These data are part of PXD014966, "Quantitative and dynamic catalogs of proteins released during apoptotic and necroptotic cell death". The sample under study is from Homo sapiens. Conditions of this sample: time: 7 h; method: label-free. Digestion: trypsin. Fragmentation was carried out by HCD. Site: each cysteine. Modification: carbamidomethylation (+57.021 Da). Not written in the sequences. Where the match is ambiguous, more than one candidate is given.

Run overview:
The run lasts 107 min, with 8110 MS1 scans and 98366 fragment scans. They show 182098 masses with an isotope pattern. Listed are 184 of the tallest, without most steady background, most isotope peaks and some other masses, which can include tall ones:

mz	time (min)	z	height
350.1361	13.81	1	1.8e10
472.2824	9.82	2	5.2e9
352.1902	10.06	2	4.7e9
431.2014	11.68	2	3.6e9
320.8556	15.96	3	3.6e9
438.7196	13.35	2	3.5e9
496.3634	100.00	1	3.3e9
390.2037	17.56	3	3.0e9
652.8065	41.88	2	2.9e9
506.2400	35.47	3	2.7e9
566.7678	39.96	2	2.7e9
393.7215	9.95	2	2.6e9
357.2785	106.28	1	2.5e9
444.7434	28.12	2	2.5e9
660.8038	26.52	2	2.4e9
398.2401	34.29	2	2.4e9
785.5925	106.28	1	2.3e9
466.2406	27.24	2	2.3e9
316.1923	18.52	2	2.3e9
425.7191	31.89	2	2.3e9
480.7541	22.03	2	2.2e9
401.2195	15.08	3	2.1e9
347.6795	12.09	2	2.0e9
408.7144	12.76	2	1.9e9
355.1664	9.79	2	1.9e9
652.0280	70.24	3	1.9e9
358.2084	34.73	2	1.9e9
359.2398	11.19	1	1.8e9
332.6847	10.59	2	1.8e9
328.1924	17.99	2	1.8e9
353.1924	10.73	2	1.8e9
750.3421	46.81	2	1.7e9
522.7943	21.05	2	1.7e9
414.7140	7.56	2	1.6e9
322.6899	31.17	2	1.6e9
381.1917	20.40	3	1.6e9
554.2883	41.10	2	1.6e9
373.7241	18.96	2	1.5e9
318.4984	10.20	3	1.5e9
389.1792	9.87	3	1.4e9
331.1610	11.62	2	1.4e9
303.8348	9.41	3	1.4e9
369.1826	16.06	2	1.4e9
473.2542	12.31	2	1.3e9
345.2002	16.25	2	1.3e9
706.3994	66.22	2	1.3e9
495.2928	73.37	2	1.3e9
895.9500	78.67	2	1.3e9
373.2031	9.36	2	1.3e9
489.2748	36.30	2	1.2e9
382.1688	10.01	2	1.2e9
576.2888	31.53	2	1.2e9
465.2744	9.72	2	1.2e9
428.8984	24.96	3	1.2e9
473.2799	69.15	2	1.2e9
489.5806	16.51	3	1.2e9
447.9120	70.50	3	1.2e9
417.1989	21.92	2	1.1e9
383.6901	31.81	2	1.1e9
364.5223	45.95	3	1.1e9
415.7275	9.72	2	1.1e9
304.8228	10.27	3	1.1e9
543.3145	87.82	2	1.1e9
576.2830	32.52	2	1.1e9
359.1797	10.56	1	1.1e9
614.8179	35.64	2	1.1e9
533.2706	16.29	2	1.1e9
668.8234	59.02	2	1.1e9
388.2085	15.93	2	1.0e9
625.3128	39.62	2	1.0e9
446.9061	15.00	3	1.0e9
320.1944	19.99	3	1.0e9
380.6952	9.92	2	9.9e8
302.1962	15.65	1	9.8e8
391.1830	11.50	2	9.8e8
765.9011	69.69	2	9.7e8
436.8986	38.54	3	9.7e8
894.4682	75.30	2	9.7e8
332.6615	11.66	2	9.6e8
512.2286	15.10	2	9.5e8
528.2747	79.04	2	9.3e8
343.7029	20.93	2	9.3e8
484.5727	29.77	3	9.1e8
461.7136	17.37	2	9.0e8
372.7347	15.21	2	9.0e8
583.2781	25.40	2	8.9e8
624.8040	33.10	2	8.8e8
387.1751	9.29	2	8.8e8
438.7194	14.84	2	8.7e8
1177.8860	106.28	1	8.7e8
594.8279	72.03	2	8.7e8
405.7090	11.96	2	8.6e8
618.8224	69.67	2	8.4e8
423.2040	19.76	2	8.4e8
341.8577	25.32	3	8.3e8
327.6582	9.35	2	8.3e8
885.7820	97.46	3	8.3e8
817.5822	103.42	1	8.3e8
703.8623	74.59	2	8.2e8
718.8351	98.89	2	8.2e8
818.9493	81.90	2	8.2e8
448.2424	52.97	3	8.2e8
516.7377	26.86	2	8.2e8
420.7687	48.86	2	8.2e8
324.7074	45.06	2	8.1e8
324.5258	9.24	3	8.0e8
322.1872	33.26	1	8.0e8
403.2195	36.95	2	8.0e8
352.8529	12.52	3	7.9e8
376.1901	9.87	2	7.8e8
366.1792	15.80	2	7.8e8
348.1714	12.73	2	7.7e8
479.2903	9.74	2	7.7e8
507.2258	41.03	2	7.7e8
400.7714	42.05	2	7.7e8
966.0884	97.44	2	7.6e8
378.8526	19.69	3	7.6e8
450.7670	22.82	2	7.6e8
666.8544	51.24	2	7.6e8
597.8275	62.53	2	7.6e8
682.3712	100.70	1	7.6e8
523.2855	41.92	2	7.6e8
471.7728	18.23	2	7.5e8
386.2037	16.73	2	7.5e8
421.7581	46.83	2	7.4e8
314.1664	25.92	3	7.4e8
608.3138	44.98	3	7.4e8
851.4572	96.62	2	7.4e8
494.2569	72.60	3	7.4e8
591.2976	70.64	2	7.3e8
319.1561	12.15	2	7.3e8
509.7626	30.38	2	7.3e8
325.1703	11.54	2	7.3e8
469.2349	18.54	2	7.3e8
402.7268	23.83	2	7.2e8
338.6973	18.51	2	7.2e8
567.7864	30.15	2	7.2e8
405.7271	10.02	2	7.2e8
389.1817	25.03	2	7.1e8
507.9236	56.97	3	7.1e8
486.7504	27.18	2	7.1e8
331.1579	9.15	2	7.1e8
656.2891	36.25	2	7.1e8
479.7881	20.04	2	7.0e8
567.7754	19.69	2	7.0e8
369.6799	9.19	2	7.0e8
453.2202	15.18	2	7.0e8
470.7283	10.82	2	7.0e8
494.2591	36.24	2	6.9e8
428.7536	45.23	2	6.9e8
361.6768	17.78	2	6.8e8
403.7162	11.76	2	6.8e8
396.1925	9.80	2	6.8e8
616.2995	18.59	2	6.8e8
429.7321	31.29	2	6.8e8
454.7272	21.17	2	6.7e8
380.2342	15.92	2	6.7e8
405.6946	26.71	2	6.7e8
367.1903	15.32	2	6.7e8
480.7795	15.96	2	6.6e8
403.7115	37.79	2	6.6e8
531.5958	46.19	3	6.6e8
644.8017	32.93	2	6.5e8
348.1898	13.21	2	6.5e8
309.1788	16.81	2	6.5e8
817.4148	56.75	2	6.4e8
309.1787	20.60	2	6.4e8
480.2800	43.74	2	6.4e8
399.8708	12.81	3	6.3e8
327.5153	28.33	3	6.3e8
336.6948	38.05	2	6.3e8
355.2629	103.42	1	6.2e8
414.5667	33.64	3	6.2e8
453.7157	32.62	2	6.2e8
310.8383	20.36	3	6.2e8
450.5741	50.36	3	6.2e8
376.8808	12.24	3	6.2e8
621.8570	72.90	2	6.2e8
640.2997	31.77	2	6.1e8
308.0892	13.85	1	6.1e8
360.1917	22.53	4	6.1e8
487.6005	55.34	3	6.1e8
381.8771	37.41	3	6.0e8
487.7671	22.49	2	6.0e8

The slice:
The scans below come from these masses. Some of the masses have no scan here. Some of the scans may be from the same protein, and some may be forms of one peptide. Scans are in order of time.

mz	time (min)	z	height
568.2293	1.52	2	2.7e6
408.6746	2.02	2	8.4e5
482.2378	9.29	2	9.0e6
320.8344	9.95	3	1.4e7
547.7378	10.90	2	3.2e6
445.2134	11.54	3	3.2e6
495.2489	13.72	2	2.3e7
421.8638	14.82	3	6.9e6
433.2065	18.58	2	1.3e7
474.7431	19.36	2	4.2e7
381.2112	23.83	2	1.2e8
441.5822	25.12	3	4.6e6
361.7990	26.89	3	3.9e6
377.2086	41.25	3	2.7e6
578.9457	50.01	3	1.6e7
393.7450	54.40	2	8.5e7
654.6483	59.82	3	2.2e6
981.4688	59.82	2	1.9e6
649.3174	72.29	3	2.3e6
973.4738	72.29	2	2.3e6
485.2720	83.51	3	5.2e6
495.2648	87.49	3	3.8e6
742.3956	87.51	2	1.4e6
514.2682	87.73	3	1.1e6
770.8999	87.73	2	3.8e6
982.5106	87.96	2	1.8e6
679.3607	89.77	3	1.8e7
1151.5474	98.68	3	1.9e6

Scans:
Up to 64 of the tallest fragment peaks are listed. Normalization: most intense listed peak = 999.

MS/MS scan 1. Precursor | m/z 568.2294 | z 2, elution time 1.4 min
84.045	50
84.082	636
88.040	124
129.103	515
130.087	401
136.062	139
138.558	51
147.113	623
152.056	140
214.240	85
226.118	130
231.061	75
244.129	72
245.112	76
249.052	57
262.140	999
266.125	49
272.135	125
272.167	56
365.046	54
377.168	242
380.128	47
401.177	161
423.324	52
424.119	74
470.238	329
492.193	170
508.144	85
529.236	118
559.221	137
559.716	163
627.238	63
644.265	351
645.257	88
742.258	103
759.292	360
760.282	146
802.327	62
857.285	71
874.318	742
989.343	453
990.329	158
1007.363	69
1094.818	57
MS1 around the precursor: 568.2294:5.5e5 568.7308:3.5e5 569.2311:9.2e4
Fragment ions: 147.113 y1, 262.140 y2, 377.168 y3, 492.193 y4, 272.135 b2, 401.177 b3, 529.236 b4, 644.265 b5, 759.292 b6, 874.318 b7, 989.343 b8, 129.103 y1-H2O, 130.087 y1-NH3, 244.129 y2-H2O, 245.112 y2-NH3, 627.238 b5-NH3, 742.258 b6-NH3, 857.285 b7-NH3, 559.221 p-H2O++, 559.716 p-NH3++, 231.061 int. DD, 84.045 immonium E-H2O, 84.082 immonium K-NH3, 88.040 immonium D
First choice: RDEQDDDDK
Reliability: near certain, 99%
Not ruled out: none found
Protein: Golgi phosphoprotein 3 (GOLPH3, Q9H4A6)

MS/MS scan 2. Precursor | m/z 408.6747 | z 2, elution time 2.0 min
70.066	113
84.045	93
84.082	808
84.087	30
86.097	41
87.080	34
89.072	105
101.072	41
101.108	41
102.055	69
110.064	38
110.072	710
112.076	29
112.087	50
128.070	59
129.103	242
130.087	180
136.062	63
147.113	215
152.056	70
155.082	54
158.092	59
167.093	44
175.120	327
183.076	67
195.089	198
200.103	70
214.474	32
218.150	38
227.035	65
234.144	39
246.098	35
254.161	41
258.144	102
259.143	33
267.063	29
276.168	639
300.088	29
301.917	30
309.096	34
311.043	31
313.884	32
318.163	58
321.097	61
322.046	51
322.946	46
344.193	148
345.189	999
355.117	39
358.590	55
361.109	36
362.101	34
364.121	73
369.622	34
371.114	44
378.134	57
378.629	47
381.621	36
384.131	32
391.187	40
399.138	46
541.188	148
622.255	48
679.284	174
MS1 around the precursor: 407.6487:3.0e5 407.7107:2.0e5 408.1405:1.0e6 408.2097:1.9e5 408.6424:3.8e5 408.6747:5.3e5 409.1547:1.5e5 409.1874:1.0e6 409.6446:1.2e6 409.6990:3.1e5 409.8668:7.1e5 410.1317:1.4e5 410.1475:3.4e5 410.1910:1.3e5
Fragment ions: 175.120 y1, 276.168 y2, 391.187 y3, 622.255 y5, 679.284 y6, 195.089 b2, 355.117 b3, 541.188 b5, 158.092 y1-NH3, 259.143 y2-NH3, 167.093 a2, 110.072 immonium H, 112.087 immonium R-NH3
First choice: HGCADTR
Reliability: near certain, 99%
Not ruled out: none found
Protein: VPS35 endosomal protein-sorting factor-like (VPS35L, Q7Z3J2)

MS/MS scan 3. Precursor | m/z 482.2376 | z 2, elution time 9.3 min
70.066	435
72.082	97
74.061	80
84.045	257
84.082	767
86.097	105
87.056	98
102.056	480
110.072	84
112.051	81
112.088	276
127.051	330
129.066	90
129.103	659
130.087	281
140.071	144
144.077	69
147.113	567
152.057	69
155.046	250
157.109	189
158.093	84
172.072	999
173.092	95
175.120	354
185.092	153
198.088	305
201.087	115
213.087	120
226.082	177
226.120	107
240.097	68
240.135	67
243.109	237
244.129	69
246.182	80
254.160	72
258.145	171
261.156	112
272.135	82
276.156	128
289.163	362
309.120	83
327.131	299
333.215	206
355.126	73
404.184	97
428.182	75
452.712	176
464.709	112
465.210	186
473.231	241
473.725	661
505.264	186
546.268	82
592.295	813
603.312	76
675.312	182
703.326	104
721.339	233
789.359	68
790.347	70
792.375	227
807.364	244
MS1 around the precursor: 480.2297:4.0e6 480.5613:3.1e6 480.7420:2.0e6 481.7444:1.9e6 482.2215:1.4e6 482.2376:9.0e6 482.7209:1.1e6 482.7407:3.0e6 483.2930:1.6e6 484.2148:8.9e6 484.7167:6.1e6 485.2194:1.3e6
Fragment ions: 175.120 y1, 289.163 y2, 807.364 y6, 404.184 y6++, 254.160 b2, 546.268 b4, 675.312 b5, 789.359 b6, 157.109 y1-H2O, 158.093 y1-NH3, 272.135 y2-NH3, 473.231 p-H2O++, 473.725 p-NH3++, 70.066 immonium P, 84.045 immonium E-H2O, 87.056 immonium N, 102.056 immonium E, 112.088 immonium R-NH3
First choice: RPYEENR
Reliability: near certain, 99%
Not ruled out: none found
Protein: Heterogeneous nuclear ribonucleoprotein U-like protein 1 (HNRNPUL1, Q9BUJ2)

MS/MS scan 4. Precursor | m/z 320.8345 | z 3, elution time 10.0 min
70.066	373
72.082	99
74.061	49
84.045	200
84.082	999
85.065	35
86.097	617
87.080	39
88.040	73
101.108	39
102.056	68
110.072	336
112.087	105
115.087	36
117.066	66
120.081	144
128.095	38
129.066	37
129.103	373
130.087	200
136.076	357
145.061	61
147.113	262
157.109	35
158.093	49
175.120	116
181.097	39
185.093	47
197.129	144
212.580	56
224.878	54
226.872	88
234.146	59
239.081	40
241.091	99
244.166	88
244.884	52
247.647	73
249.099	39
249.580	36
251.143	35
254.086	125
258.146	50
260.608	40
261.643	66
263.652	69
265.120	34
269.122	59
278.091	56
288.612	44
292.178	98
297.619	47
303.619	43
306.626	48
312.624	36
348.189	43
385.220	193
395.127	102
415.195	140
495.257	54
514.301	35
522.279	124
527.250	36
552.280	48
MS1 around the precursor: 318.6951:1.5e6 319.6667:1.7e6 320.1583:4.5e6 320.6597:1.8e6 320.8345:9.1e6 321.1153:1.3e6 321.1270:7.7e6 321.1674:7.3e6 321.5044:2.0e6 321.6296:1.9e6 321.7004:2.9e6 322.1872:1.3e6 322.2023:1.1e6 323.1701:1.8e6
Fragment ions: 147.113 y1, 74.061 y1++, 385.220 b3, 522.279 b4, 261.643 b4++, 129.103 y1-H2O, 130.087 y1-NH3, 258.146 y2-H2O, 84.045 immonium E-H2O, 84.082 immonium K-NH3, 86.097 immonium L/I, 88.040 immonium D, 101.108 immonium K, 102.056 immonium E, 110.072 immonium H, 112.087 immonium R-NH3, 136.076 immonium Y
First choice: RLDHYEK
Reliability: likely, 75%
Not ruled out: another sequence or form [long shot, 25%]
Protein: Protein transport protein Sec24D (SEC24D, O94855), if the peptide is right

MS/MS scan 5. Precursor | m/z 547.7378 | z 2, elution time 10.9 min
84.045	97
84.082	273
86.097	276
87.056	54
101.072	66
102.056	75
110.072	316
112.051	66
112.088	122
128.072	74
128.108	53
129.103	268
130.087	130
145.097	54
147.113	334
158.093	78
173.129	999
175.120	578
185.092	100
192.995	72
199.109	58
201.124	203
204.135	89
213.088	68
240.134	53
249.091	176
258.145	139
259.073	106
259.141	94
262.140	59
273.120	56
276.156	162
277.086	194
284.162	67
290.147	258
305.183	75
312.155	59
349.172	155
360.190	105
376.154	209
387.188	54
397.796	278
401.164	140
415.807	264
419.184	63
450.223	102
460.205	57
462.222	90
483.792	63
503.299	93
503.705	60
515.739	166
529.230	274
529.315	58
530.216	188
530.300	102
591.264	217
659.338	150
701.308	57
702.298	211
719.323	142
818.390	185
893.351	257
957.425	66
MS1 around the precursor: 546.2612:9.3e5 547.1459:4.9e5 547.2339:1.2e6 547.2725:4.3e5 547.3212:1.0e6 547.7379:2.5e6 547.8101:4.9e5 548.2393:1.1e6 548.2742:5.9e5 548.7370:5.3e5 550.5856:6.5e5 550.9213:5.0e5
Fragment ions: 147.113 y1, 276.156 y2, 591.264 y5, 719.323 y6, 818.390 y7, 277.086 b2, 376.154 b3, 129.103 y1-H2O, 130.087 y1-NH3, 258.145 y2-H2O, 387.188 y3-H2O, 701.308 y6-H2O, 702.298 y6-NH3, 213.088 b2-CH4SO, 259.073 b2-H2O, 312.155 b3-CH4SO, 249.091 a2, 515.739 p-CH4SO++, 84.045 immonium E-H2O, 84.082 immonium K-NH3, 101.072 immonium Q, 102.056 immonium E
First choice: M(ox)EVQGEEEK
Reliability: near certain, 99%
Not ruled out: none found
Protein: Peroxisomal membrane protein PEX14 (PEX14, O75381)

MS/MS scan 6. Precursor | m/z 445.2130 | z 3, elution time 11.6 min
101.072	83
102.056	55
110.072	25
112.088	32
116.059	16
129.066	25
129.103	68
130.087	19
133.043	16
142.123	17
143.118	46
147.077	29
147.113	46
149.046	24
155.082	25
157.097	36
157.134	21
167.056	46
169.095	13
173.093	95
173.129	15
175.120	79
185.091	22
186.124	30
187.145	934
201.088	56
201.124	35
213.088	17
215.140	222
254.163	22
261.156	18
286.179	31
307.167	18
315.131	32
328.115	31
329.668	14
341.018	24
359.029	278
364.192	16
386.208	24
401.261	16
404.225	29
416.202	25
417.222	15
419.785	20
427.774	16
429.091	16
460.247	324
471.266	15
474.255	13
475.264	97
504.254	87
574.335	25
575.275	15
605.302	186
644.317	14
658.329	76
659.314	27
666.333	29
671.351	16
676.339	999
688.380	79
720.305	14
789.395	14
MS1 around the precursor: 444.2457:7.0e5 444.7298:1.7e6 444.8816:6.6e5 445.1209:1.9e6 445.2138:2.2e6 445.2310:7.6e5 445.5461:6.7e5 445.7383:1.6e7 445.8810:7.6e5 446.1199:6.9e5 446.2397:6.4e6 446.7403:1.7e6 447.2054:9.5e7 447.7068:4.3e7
Fragment ions: 175.120 y1, 666.333 y6, 460.247 y8++, 575.275 y10++, 416.202 y11+++, 185.091 b2, 157.097 a2, 102.056 immonium E, 110.072 immonium H, 112.088 immonium R-NH3
First choice: SPDDPRPHGAER
Reliability: very likely, 90%
Not ruled out: none found
Protein: AP-5 complex subunit sigma-1 (AP5S1, Q9NUS5)

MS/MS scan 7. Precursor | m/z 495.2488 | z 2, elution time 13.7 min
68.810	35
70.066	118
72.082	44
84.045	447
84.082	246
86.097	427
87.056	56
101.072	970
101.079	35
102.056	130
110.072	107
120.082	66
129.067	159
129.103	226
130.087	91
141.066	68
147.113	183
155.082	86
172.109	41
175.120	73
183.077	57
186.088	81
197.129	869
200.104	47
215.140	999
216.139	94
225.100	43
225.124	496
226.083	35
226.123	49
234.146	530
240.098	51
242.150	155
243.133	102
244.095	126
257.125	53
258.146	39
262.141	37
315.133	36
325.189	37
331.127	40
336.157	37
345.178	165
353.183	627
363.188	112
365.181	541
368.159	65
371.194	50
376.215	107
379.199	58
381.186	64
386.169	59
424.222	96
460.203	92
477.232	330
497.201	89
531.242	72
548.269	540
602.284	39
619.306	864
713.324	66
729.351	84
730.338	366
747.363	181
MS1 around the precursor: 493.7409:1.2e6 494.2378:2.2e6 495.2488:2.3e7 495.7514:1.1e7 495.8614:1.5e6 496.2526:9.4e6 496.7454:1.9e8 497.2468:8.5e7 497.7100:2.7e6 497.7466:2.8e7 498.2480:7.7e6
Fragment ions: 147.113 y1, 234.146 y2, 363.188 y3, 477.232 y4, 548.269 y5, 619.306 y6, 747.363 y7, 243.133 b2, 371.194 b3, 129.103 y1-H2O, 130.087 y1-NH3, 345.178 y3-H2O, 460.203 y4-NH3, 531.242 y5-NH3, 602.284 y6-NH3, 729.351 y7-H2O, 730.338 y7-NH3, 365.181 y7-H2O++, 225.124 b2-H2O, 353.183 b3-H2O, 424.222 b4-H2O, 102.056 a1, 215.140 a2, 172.109 int. QA-CO, 186.088 int. AN, 200.104 int. QA, 226.083 int. NE-H2O, 242.150 int. LQ, 244.095 int. NE, 257.125 int. AAN, 315.133 int. ANE, 331.127 int. NES, 386.169 int. AANE, 84.045 immonium E-H2O, 84.082 immonium K-NH3, 86.097 immonium L/I, 87.056 immonium N, 101.072 immonium Q
First choice: ELQAANESK
Reliability: near certain, 99%
Not ruled out: none found
Protein: Switch-associated protein 70 (SWAP70, Q9UH65)

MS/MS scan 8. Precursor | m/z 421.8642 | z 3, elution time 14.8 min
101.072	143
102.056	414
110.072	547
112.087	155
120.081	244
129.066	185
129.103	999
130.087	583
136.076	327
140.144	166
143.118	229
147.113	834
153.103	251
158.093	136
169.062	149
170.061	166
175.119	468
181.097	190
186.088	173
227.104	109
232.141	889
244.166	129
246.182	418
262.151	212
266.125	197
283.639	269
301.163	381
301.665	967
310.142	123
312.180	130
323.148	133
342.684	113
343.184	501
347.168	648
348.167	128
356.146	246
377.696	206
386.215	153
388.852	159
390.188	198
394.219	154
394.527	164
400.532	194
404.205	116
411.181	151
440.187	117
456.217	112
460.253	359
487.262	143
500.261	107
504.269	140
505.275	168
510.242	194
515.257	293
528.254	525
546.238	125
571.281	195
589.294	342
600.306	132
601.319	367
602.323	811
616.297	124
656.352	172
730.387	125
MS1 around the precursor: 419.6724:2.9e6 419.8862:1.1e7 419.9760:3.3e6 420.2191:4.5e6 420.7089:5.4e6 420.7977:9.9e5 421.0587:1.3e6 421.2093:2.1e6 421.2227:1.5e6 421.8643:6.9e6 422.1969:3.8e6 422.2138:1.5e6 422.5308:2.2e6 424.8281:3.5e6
Fragment ions: 175.119 y1, 232.141 y2, 347.168 y3, 460.253 y4, 589.294 y5, 528.254 b5, 158.093 y1-NH3, 571.281 y5-H2O, 510.242 b5-H2O, 102.056 a1, 500.261 a5, 400.532 p-CH4SO+++, 112.087 immonium R-NH3
First choice: ERANGM(ox)ELDGR
Reliability: near certain, 99%
Not ruled out: none found
Protein: Transformer-2 protein homolog beta (TRA2B, P62995) (or a close relative)

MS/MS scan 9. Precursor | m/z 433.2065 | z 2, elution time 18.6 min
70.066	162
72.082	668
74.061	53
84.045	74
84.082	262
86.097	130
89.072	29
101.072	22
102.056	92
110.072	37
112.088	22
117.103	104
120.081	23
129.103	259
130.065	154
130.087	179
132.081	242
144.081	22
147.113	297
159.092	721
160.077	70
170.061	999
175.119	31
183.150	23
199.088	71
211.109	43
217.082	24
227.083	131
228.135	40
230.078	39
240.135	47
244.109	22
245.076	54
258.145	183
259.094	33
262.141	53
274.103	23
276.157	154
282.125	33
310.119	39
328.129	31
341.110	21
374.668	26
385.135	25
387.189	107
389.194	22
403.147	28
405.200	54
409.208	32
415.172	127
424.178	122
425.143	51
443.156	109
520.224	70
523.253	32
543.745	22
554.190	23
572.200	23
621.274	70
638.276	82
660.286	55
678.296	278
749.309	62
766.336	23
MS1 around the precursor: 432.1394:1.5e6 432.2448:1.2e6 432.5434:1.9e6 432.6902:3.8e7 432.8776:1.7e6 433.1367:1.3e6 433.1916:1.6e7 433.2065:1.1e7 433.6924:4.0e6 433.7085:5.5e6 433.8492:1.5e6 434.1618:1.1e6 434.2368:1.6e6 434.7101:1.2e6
Fragment ions: 147.113 y1, 262.141 y2, 409.208 y3, 523.253 y4, 638.276 y5, 766.336 y6, 228.135 b2, 129.103 y1-H2O, 130.087 y1-NH3, 749.309 y6-NH3, 374.668 y6-H2O++, 211.109 b2-NH3, 72.082 immonium V, 84.045 immonium Q-NH3, 84.082 immonium K-NH3, 101.072 immonium Q, 120.081 immonium F
First choice: VQDNFDK
Reliability: near certain, 99%
Not ruled out: none found
Protein: Switch-associated protein 70 (SWAP70, Q9UH65)

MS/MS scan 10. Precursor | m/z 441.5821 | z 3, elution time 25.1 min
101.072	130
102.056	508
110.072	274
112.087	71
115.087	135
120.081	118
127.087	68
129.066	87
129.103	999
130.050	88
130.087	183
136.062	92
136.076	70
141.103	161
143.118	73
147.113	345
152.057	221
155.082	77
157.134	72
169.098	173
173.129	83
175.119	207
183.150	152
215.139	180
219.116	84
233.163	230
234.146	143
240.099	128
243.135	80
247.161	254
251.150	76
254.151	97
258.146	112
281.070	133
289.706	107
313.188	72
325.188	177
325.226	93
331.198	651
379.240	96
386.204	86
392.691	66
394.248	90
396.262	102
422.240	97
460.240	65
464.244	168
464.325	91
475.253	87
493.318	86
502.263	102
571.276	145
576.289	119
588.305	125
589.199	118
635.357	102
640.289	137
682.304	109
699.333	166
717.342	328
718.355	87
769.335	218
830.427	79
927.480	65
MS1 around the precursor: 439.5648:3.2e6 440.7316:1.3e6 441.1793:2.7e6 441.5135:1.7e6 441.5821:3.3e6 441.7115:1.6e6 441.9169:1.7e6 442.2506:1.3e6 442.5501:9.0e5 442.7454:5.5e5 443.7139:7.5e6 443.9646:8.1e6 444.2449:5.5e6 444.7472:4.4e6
Fragment ions: 147.113 y1, 234.146 y2, 331.198 y3, 460.240 y4, 588.305 y5, 717.342 y6, 830.427 y7, 927.480 y8, 464.244 y8++, 325.226 b3, 396.262 b4, 493.318 b5, 247.161 b5++, 129.103 y1-H2O, 130.087 y1-NH3, 313.188 y3-H2O, 571.276 y5-NH3, 699.333 y6-H2O, 394.248 int. KPAP, 101.072 immonium Q, 102.056 immonium E
First choice: VKPAPIEQEPSK
Reliability: near certain, 99%
Not ruled out: none found
Protein: Serine--tRNA ligase, cytoplasmic (SARS1, P49591)

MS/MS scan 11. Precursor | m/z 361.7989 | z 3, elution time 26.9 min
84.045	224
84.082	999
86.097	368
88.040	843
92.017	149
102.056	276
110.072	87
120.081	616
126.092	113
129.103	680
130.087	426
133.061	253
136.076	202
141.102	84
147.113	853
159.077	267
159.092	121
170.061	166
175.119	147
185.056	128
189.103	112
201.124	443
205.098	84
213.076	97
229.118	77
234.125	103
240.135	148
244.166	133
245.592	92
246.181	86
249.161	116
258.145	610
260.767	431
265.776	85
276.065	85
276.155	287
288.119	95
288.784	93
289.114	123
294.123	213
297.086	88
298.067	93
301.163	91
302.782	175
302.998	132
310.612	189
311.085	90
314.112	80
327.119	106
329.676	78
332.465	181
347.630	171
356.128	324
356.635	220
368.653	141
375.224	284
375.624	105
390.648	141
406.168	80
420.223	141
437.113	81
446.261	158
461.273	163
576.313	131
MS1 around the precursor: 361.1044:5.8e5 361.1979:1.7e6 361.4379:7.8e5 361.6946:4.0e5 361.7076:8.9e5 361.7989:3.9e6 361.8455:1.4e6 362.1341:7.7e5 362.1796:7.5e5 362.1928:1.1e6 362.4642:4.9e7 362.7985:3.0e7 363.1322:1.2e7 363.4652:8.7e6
Fragment ions: none
First choice: unidentified

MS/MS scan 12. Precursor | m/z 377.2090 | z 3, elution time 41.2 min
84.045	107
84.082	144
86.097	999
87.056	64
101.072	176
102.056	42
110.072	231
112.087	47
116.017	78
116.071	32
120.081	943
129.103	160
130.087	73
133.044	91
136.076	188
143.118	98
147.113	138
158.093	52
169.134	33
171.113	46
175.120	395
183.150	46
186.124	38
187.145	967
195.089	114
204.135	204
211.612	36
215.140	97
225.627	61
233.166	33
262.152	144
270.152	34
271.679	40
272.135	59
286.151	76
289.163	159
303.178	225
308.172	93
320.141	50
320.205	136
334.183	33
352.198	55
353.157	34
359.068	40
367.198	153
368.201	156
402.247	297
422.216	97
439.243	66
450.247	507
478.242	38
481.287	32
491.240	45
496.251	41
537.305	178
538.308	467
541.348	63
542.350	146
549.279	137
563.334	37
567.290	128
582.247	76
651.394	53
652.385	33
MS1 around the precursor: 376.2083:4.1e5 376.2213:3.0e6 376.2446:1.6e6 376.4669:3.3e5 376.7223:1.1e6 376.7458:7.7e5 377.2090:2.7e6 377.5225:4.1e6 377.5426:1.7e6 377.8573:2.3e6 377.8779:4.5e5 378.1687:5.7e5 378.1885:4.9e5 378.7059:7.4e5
Fragment ions: 175.120 y1, 303.178 y2, 450.247 y3, 225.627 y3++, 563.334 y4, 215.140 b2, 352.198 b3, 496.251 b5, 567.290 b6, 158.093 y1-NH3, 286.151 y2-NH3, 478.242 b5-H2O, 549.279 b6-H2O, 187.145 a2, 353.157 int. HGSA, 84.045 immonium Q-NH3, 86.097 immonium L/I, 101.072 immonium Q, 110.072 immonium H, 112.087 immonium R-NH3, 120.081 immonium F
First choice: TLHGSALFQR
Reliability: near certain, 99%
Not ruled out: none found
Protein: Polyribonucleotide nucleotidyltransferase 1, mitochondrial (PNPT1, Q8TCS8)
Probable second peptide in the scan: HGINCFINR (3+), giving 195.089 b2, 289.163 y2, 308.172 b3, 402.247 y3, 422.216 b4, 582.247 b5

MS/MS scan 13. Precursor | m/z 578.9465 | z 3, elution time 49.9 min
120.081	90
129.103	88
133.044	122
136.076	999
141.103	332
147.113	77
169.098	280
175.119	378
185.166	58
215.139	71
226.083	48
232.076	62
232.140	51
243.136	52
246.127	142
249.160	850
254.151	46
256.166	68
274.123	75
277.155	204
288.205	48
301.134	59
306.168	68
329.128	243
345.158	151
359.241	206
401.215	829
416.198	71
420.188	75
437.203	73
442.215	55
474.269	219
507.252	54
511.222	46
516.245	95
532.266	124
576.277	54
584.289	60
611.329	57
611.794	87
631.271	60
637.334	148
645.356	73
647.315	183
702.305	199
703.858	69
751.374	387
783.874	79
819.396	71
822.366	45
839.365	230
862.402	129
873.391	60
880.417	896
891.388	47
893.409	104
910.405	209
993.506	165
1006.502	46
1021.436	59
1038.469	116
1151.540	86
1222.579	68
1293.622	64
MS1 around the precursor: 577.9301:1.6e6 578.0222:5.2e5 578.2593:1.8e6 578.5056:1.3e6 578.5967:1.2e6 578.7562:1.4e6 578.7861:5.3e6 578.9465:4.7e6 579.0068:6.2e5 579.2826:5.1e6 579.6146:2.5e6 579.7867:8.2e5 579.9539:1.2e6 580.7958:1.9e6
Fragment ions: 175.119 y1, 401.215 y3, 516.245 y4, 631.271 y5, 702.305 y6, 839.365 y7, 420.188 y7++, 910.405 y8, 1038.469 y9, 1151.540 y10, 576.277 y10++, 1222.579 y11, 611.794 y11++, 1293.622 y12, 647.315 y12++, 703.858 y13++, 783.874 y14++, 819.396 y15++, 169.098 b2, 329.128 b3, 442.215 b4, 584.289 b6, 1021.436 y9-NH3, 511.222 y9-NH3++, 141.103 a2, 301.134 a3, 256.166 int. LAA, 345.158 int. ACL, 416.198 int. ACLA, 133.044 immonium C(cam)
First choice: PACLAALQAHADDPER
Reliability: near certain, 99%
Not ruled out: none found
Protein: Deoxyhypusine hydroxylase (DOHH, Q9BU89)

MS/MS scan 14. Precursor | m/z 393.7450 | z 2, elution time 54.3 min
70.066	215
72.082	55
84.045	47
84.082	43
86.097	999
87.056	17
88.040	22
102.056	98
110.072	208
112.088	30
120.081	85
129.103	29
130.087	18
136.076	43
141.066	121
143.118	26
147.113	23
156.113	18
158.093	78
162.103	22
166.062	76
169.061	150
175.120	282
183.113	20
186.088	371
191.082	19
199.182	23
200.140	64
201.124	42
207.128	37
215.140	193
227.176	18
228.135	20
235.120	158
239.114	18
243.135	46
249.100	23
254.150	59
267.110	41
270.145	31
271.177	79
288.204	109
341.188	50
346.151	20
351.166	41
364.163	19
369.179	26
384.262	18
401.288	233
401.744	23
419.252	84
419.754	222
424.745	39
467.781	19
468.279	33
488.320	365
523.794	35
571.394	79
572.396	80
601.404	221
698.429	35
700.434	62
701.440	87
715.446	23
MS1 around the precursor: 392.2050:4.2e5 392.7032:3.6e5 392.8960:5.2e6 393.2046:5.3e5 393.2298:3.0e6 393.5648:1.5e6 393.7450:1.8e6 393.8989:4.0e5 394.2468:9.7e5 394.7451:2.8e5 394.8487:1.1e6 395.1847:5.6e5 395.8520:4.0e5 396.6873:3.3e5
Fragment ions: 175.120 y1, 288.204 y2, 401.288 y3, 488.320 y4, 601.404 y5, 715.446 y6, 186.088 b2, 384.262 y3-NH3, 169.061 b2-NH3, 369.179 b4-NH3, 158.093 a2, 271.177 a3, 183.113 int. LS-H2O, 199.182 int. LL-CO, 200.140 int. NL-CO, 201.124 int. LS, 227.176 int. LL, 228.135 int. NL, 86.097 immonium L/I, 87.056 immonium N, 112.088 immonium R-NH3
First choice: ANLSLLR
Reliability: very likely, 95%
Not ruled out: none found
Protein: Splicing factor, proline- and glutamine-rich (SFPQ, P23246)

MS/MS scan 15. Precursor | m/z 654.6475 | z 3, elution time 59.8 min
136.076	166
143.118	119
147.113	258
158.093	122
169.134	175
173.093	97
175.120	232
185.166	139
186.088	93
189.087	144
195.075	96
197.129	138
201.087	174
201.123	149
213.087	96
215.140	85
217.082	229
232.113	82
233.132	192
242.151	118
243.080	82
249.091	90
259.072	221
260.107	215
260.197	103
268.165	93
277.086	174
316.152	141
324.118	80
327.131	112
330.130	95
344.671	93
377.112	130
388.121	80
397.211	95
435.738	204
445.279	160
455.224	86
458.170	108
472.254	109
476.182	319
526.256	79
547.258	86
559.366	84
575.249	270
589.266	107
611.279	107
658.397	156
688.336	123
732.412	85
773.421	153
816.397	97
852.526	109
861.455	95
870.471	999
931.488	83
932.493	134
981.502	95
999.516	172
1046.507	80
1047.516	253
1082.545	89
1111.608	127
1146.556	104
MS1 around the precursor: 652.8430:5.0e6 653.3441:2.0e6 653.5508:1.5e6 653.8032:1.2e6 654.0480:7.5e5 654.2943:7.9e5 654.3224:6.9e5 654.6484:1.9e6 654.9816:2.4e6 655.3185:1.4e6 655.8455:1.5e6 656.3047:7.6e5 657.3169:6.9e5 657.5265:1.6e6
Fragment ions: 147.113 y1, 260.197 y2, 445.279 y4, 658.397 y6, 773.421 y7, 870.471 y8, 435.738 y8++, 999.516 y9, 1146.556 y10, 260.107 b2, 476.182 b4, 575.249 b5, 688.336 b6, 816.397 b7, 981.502 y9-H2O, 1082.545 y10-CH4SO, 458.170 b4-H2O, 232.113 a2, 547.258 a5, 316.152 int. SEV, 327.131 int. PDN, 377.112 int. CSE, 611.279 int. PDNVNA
First choice: VCSEVLQM(ox)EPDNVNALK
Reliability: near certain, 99%
Not ruled out: none found
Protein: DnaJ homolog subfamily C member 3 (DNAJC3, Q13217)

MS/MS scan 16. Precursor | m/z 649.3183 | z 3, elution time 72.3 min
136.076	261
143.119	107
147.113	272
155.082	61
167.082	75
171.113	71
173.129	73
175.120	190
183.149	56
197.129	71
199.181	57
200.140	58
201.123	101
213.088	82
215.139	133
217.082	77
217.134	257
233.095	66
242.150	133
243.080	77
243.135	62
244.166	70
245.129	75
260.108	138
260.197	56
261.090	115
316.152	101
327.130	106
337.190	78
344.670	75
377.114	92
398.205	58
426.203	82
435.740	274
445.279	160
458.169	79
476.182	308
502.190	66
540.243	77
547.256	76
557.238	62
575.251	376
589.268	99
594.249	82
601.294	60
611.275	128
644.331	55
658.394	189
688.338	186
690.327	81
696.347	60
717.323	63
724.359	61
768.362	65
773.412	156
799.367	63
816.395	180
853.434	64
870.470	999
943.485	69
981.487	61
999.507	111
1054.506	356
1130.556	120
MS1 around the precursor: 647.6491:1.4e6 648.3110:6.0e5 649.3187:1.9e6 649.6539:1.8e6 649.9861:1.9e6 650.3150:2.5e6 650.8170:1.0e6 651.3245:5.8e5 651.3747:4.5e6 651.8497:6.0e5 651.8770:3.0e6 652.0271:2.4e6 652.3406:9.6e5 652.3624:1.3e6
Against scan 15, this peptide measures about 15.99 Da lighter. Shared peaks include scan 15's y1, y2, y4, y6, y7, y8, y8++ and y9. Moved by the same mass: scan 15's y10 to 1130.556.
Fragment ions: 147.113 y1, 260.197 y2, 445.279 y4, 658.394 y6, 773.412 y7, 870.470 y8, 435.740 y8++, 999.507 y9, 1130.556 y10, 260.108 b2, 476.182 b4, 575.251 b5, 688.338 b6, 816.395 b7, 853.434 y8-NH3, 458.169 b4-H2O, 557.238 b5-H2O, 799.367 b7-NH3, 547.256 a5, 213.088 int. PD, 217.082 int. SE, 233.095 int. ME-CO, 242.150 int. LQ, 243.080 int. ME-H2O, 261.090 int. ME, 316.152 int. SEV, 327.130 int. PDN, 377.114 int. CSE, 426.203 int. PDNV, 540.243 int. PDNVN
First choice: VCSEVLQMEPDNVNALK
Reliability: near certain, 99%
Not ruled out: none found
Protein: DnaJ homolog subfamily C member 3 (DNAJC3, Q13217)

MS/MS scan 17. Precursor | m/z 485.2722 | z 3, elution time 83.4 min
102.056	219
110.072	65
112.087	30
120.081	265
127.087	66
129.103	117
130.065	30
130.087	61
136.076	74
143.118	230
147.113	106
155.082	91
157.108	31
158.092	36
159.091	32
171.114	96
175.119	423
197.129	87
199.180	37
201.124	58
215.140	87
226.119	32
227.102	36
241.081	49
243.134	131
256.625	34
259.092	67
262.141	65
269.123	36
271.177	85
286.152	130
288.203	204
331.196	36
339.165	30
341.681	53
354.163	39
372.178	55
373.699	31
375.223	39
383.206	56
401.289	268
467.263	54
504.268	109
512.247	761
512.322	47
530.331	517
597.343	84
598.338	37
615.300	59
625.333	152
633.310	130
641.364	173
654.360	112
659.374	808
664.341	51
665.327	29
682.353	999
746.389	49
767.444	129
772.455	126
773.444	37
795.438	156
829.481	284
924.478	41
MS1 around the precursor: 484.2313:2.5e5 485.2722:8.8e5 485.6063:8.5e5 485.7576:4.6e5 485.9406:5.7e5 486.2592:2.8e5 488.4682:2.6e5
Fragment ions: 175.119 y1, 288.203 y2, 401.289 y3, 530.331 y4, 659.374 y5, 772.455 y6, 286.152 b2, 682.353 b6, 341.681 b6++, 795.438 b7, 924.478 b8, 157.108 y1-H2O, 158.092 y1-NH3, 271.177 y2-NH3, 512.322 y4-H2O, 641.364 y5-H2O, 269.123 b2-NH3, 664.341 b6-H2O, 665.327 b6-NH3, 654.360 a6, 767.444 a7, 215.140 int. EL-CO, 241.081 int. EE-H2O, 243.134 int. EL, 259.092 int. EE, 372.178 int. LEE, 102.056 immonium E, 112.087 immonium R-NH3
First choice: REGELPLEELLR
Reliability: near certain, 98%
Not ruled out: none found
Protein: Helicase SRCAP (SRCAP, Q6ZRS2)

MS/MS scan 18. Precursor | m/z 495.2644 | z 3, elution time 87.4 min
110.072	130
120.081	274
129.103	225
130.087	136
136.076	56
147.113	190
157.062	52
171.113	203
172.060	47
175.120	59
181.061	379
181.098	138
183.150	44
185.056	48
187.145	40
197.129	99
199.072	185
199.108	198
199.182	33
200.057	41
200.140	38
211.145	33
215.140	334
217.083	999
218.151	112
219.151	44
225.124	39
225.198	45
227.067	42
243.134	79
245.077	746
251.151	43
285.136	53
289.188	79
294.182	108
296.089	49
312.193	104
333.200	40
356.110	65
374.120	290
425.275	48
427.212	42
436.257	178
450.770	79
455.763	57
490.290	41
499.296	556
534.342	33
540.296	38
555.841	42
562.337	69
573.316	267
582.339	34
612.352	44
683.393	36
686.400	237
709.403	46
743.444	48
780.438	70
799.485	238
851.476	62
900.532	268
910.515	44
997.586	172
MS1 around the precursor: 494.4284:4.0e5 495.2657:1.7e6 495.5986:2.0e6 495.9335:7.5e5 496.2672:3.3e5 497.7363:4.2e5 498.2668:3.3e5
Fragment ions: 147.113 y1, 218.151 y2, 289.188 y3, 436.257 y4, 573.316 y5, 686.400 y6, 799.485 y7, 900.532 y8, 450.770 y8++, 997.586 y9, 499.296 y9++, 555.841 y10++, 245.077 b2, 374.120 b3, 129.103 y1-H2O, 130.087 y1-NH3, 200.140 y2-H2O, 490.290 y9-H2O++, 227.067 b2-H2O, 356.110 b3-H2O, 217.083 a2, 171.113 int. PT-CO, 181.098 int. PT-H2O, 183.150 int. LP-CO, 187.145 int. TL-CO, 197.129 int. TL-H2O, 199.108 int. PT, 211.145 int. LP, 215.140 int. TL, 225.124 int. EL-H2O, 243.134 int. EL, 251.151 int. LH, 285.136 int. HF, 294.182 int. LPT-H2O, 312.193 int. LPT, 425.275 int. LPTL, 427.212 int. HFAA, 562.337 int. PTLLH, 709.403 int. PTLLHF, 110.072 immonium H, 120.081 immonium F
First choice: DEELPTLLHFAAK
Reliability: near certain, 99%
Not ruled out: none found
Protein: Phosphoinositide 3-kinase adapter protein 1 (PIK3AP1, Q6ZUJ8)

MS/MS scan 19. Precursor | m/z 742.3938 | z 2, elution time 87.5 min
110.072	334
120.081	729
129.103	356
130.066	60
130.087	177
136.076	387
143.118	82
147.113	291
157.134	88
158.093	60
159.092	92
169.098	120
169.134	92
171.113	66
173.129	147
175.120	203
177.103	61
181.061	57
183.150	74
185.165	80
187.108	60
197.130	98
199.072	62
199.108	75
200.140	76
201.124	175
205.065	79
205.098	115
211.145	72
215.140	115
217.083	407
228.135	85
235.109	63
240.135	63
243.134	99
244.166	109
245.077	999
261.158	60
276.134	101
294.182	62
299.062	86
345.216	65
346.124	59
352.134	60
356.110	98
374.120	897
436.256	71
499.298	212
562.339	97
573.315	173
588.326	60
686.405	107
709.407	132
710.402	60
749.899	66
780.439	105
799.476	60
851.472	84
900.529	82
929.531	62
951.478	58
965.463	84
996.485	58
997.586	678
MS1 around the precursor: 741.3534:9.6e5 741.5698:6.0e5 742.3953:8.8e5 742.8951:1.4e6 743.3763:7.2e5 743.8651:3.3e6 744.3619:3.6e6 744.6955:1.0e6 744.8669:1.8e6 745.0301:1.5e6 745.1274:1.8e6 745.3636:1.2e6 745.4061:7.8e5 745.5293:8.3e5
Same neutral mass as scan 18, in a different charge state and at about the same time. Recurring here: scan 18's b3, y1, y4, y5, y6, y8, y9 and y9++.
Fragment ions: 147.113 y1, 436.256 y4, 573.315 y5, 686.405 y6, 900.529 y8, 997.586 y9, 499.298 y9++, 245.077 b2, 374.120 b3, 129.103 y1-H2O, 130.087 y1-NH3, 200.140 y2-H2O, 201.124 y2-NH3, 356.110 b3-H2O, 217.083 a2, 346.124 a3, 171.113 int. PT-CO, 183.150 int. LP-CO, 197.130 int. TL-H2O, 199.108 int. PT, 211.145 int. LP, 215.140 int. TL, 243.134 int. EL, 562.339 int. PTLLH, 709.407 int. PTLLHF, 110.072 immonium H, 120.081 immonium F
First choice: DEELPTLLHFAAK
Reliability: near certain, 99%
Not ruled out: none found
Protein: Phosphoinositide 3-kinase adapter protein 1 (PIK3AP1, Q6ZUJ8)

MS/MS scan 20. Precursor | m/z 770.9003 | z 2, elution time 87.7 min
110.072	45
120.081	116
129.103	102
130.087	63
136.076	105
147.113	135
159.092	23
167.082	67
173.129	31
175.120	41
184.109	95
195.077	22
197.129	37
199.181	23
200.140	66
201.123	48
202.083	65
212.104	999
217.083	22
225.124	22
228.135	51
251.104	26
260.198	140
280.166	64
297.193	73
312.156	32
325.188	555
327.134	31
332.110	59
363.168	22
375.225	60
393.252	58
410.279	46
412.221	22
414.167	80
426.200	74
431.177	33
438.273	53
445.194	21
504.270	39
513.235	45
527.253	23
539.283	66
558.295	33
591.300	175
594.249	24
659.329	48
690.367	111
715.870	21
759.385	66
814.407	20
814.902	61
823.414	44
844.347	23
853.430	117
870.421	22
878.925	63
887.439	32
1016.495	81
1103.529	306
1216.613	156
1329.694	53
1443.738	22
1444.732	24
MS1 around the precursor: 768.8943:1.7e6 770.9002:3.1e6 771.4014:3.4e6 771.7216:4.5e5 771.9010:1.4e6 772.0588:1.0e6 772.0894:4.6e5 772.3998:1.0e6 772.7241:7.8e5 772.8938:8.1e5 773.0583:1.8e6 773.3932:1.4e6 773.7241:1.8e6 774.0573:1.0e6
Fragment ions: 147.113 y1, 260.198 y2, 375.225 y3, 504.270 y4, 591.300 y5, 690.367 y6, 853.430 y7, 1016.495 y8, 1103.529 y9, 1216.613 y10, 1329.694 y11, 1443.738 y12, 212.104 b2, 325.188 b3, 438.273 b4, 129.103 y1-H2O, 130.087 y1-NH3, 195.077 b2-NH3, 184.109 a2, 297.193 a3, 410.279 a4, 173.129 int. IS-CO, 200.140 int. NI-CO, 201.123 int. IS, 217.083 int. SE, 228.135 int. NI, 251.104 int. SY, 327.134 int. YY, 332.110 int. SED, 414.167 int. SYY, 431.177 int. VSED, 445.194 int. SEDL, 513.235 int. SYYV, 527.253 int. ISYY, 136.076 immonium Y, 1444.732 y12 isotope
First choice: PNIISYYVSEDLK
Reliability: near certain, 99%
Not ruled out: none found
Protein: Switch-associated protein 70 (SWAP70, Q9UH65)

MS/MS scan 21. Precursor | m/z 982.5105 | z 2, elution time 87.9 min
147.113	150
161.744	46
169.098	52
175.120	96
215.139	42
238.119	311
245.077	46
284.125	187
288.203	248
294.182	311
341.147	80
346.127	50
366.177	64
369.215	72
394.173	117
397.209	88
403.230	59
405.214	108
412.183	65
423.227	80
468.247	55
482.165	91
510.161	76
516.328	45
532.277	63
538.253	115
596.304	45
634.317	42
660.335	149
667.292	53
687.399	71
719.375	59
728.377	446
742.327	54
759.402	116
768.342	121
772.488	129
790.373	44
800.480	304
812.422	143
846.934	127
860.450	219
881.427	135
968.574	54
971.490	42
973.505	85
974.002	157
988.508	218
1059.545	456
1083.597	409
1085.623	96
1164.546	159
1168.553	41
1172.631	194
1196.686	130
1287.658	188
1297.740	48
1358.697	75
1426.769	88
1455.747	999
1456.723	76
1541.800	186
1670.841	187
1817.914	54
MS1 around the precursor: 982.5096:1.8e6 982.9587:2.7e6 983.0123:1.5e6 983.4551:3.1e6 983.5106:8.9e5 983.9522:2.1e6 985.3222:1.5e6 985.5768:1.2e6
Fragment ions: 147.113 y1, 294.182 y2, 423.227 y3, 538.253 y4, 667.292 y5, 768.342 y6, 881.427 y7, 1164.546 y10, 516.328 b4, 687.399 b6, 800.480 b7, 968.574 b9, 1083.597 b10, 1196.686 b11, 1297.740 b12, 1426.769 b13, 1541.800 b14, 1670.841 b15, 1817.914 b16, 405.214 y3-H2O, 772.488 a7, 973.505 p-H2O++, 974.002 p-NH3++, 284.125 int. PAD, 346.127 int. TED, 397.209 int. LPAD
First choice: RLFVGNLPADITEDEFK
Reliability: near certain, 99%
Not ruled out: none found
Protein: Splicing factor, proline- and glutamine-rich (SFPQ, P23246)

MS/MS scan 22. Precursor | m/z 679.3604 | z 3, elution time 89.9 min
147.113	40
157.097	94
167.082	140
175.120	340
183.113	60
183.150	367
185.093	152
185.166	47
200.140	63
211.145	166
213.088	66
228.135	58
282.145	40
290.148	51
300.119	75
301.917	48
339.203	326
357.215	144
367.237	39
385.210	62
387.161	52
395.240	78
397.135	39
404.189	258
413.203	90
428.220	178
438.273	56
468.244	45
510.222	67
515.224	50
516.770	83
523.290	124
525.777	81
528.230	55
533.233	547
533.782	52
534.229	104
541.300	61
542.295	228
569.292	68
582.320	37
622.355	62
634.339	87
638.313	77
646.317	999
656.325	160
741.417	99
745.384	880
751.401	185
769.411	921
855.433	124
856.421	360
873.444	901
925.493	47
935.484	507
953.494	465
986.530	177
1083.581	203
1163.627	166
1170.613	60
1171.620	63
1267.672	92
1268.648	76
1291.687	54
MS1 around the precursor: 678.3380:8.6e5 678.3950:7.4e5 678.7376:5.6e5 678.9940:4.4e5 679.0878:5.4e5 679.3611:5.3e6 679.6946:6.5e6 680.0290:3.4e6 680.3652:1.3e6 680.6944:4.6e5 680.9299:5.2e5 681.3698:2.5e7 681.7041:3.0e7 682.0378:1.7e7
Fragment ions: 175.120 y1, 290.148 y2, 404.189 y3, 533.233 y4, 646.317 y5, 745.384 y6, 873.444 y7, 986.530 y8, 1083.581 y9, 542.295 y9++, 1170.613 y10, 1267.672 y11, 634.339 y11++, 357.215 b3, 569.292 b5, 656.325 b6, 769.411 b7, 385.210 b7++, 953.494 b9, 525.777 b10++, 1163.627 b11, 582.320 b11++, 1291.687 b12, 387.161 y3-NH3, 515.224 y4-H2O, 855.433 y7-H2O, 856.421 y7-NH3, 428.220 y7-H2O++, 533.782 y9-NH3++, 339.203 b3-H2O, 638.313 b6-H2O, 751.401 b7-H2O, 935.484 b9-H2O, 468.244 b9-H2O++, 516.770 b10-H2O++, 541.300 a5, 741.417 a7, 157.097 int. PS-CO, 167.082 int. PS-H2O, 183.150 int. IP-CO, 185.093 int. PS, 200.140 int. QV-CO, 211.145 int. IP, 213.088 int. DP, 228.135 int. QV, 282.145 int. PSP, 300.119 int. PDS, 413.203 int. PDSI, 438.273 int. PIQV, 523.290 int. PSPIQ, 622.355 int. PSPIQV, 1171.620 y10 isotope
First choice: KLDPDSIPSPIQVIENDR
Reliability: near certain, 99%
Not ruled out: none found
Protein: Protein transport protein Sec24D (SEC24D, O94855)

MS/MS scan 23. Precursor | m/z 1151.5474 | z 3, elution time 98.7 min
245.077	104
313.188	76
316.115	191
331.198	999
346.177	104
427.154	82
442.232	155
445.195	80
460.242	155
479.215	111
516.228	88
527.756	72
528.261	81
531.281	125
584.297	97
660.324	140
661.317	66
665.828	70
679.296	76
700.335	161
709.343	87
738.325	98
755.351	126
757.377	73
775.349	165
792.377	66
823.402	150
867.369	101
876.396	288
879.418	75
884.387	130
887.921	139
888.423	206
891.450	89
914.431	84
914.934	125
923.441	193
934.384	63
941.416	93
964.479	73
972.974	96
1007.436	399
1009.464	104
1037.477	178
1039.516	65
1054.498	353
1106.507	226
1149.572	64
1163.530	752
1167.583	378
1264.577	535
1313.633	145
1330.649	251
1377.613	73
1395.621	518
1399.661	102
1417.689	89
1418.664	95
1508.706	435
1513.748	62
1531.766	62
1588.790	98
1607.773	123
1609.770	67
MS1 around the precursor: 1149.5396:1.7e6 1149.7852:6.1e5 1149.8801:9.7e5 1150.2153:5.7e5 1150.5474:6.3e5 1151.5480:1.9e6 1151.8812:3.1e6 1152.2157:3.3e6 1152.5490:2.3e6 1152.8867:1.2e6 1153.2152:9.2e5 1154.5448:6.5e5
Fragment ions: 331.198 y3, 460.242 y4, 531.281 y5, 660.324 y6, 775.349 y7, 876.396 y8, 1007.436 y9, 1106.507 y10, 1163.530 y11, 1264.577 y12, 1395.621 y13, 1508.706 y14, 1607.773 y15, 755.351 b6, 884.387 b7, 941.416 b8, 1054.498 b9, 527.756 b9++, 1167.583 b10, 584.297 b10++, 1330.649 b11, 665.828 b11++, 1417.689 b12, 709.343 b12++, 823.402 b14++, 887.921 b15++, 923.441 b16++, 972.974 b17++, 313.188 y3-H2O, 442.232 y4-H2O, 1377.613 y13-H2O, 738.325 b6-NH3, 867.369 b7-NH3, 1037.477 b9-NH3, 1149.572 b10-H2O, 1313.633 b11-NH3, 1399.661 b12-H2O, 700.335 b12-H2O++, 1513.748 b13-NH3, 757.377 b13-NH3++, 914.431 b16-H2O++, 914.934 b16-NH3++, 245.077 int. DE, 316.115 int. DEA, 445.195 int. SLDE, 479.215 int. YSLD, 528.261 b9++ isotope, 888.423 b15++ isotope
First choice: QENHFVEGLLYSLDEAVIMTGVMTDEAEPSK
Reliability: near certain, 99%
Not ruled out: none found
Protein: Delta(24)-sterol reductase (DHCR24, Q15392)

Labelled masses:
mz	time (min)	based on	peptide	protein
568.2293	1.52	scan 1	RDEQDDDDK	GOLPH3
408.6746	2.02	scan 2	HGCADTR	VPS35L
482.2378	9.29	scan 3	RPYEENR	HNRNPUL1
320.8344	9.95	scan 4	RLDHYEK (uncertain)	SEC24D, if the peptide is right
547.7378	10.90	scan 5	M(ox)EVQGEEEK	PEX14
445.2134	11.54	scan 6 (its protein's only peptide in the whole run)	SPDDPRPHGAER	AP5S1 (rests on one peptide)
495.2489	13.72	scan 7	ELQAANESK	SWAP70
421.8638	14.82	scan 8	ERANGM(ox)ELDGR	TRA2B (or a close relative)
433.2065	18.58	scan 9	VQDNFDK	SWAP70
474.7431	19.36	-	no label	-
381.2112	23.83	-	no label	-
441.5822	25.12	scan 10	VKPAPIEQEPSK	SARS1
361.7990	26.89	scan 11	no label	-
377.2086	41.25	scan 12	TLHGSALFQR	PNPT1
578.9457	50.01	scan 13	PACLAALQAHADDPER	DOHH
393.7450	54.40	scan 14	ANLSLLR	SFPQ
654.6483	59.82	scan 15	VCSEVLQM(ox)EPDNVNALK	DNAJC3
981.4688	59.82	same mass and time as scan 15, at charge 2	VCSEVLQM(ox)EPDNVNALK	DNAJC3
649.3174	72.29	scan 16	VCSEVLQMEPDNVNALK	DNAJC3
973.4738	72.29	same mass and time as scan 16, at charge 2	VCSEVLQMEPDNVNALK	DNAJC3
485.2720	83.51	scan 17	REGELPLEELLR	SRCAP
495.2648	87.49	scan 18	DEELPTLLHFAAK	PIK3AP1
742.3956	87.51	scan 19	DEELPTLLHFAAK	PIK3AP1
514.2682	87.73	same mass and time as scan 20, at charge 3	PNIISYYVSEDLK	SWAP70
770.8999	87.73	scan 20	PNIISYYVSEDLK	SWAP70
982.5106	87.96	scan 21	RLFVGNLPADITEDEFK	SFPQ
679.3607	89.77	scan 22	KLDPDSIPSPIQVIENDR	SEC24D
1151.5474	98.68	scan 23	QENHFVEGLLYSLDEAVIMTGVMTDEAEPSK	DHCR24

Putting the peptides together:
- Scans 7, 9 and 20: 3 peptides of Switch-associated protein 70 (SWAP70, Q9UH65). These scans cover residues 81-87, 236-248 and 343-351 of its 585 residues.
- Scans 14 and 21: 2 peptides of Splicing factor, proline- and glutamine-rich (SFPQ, P23246). These scans cover residues 280-286 and 298-314 of its 707 residues.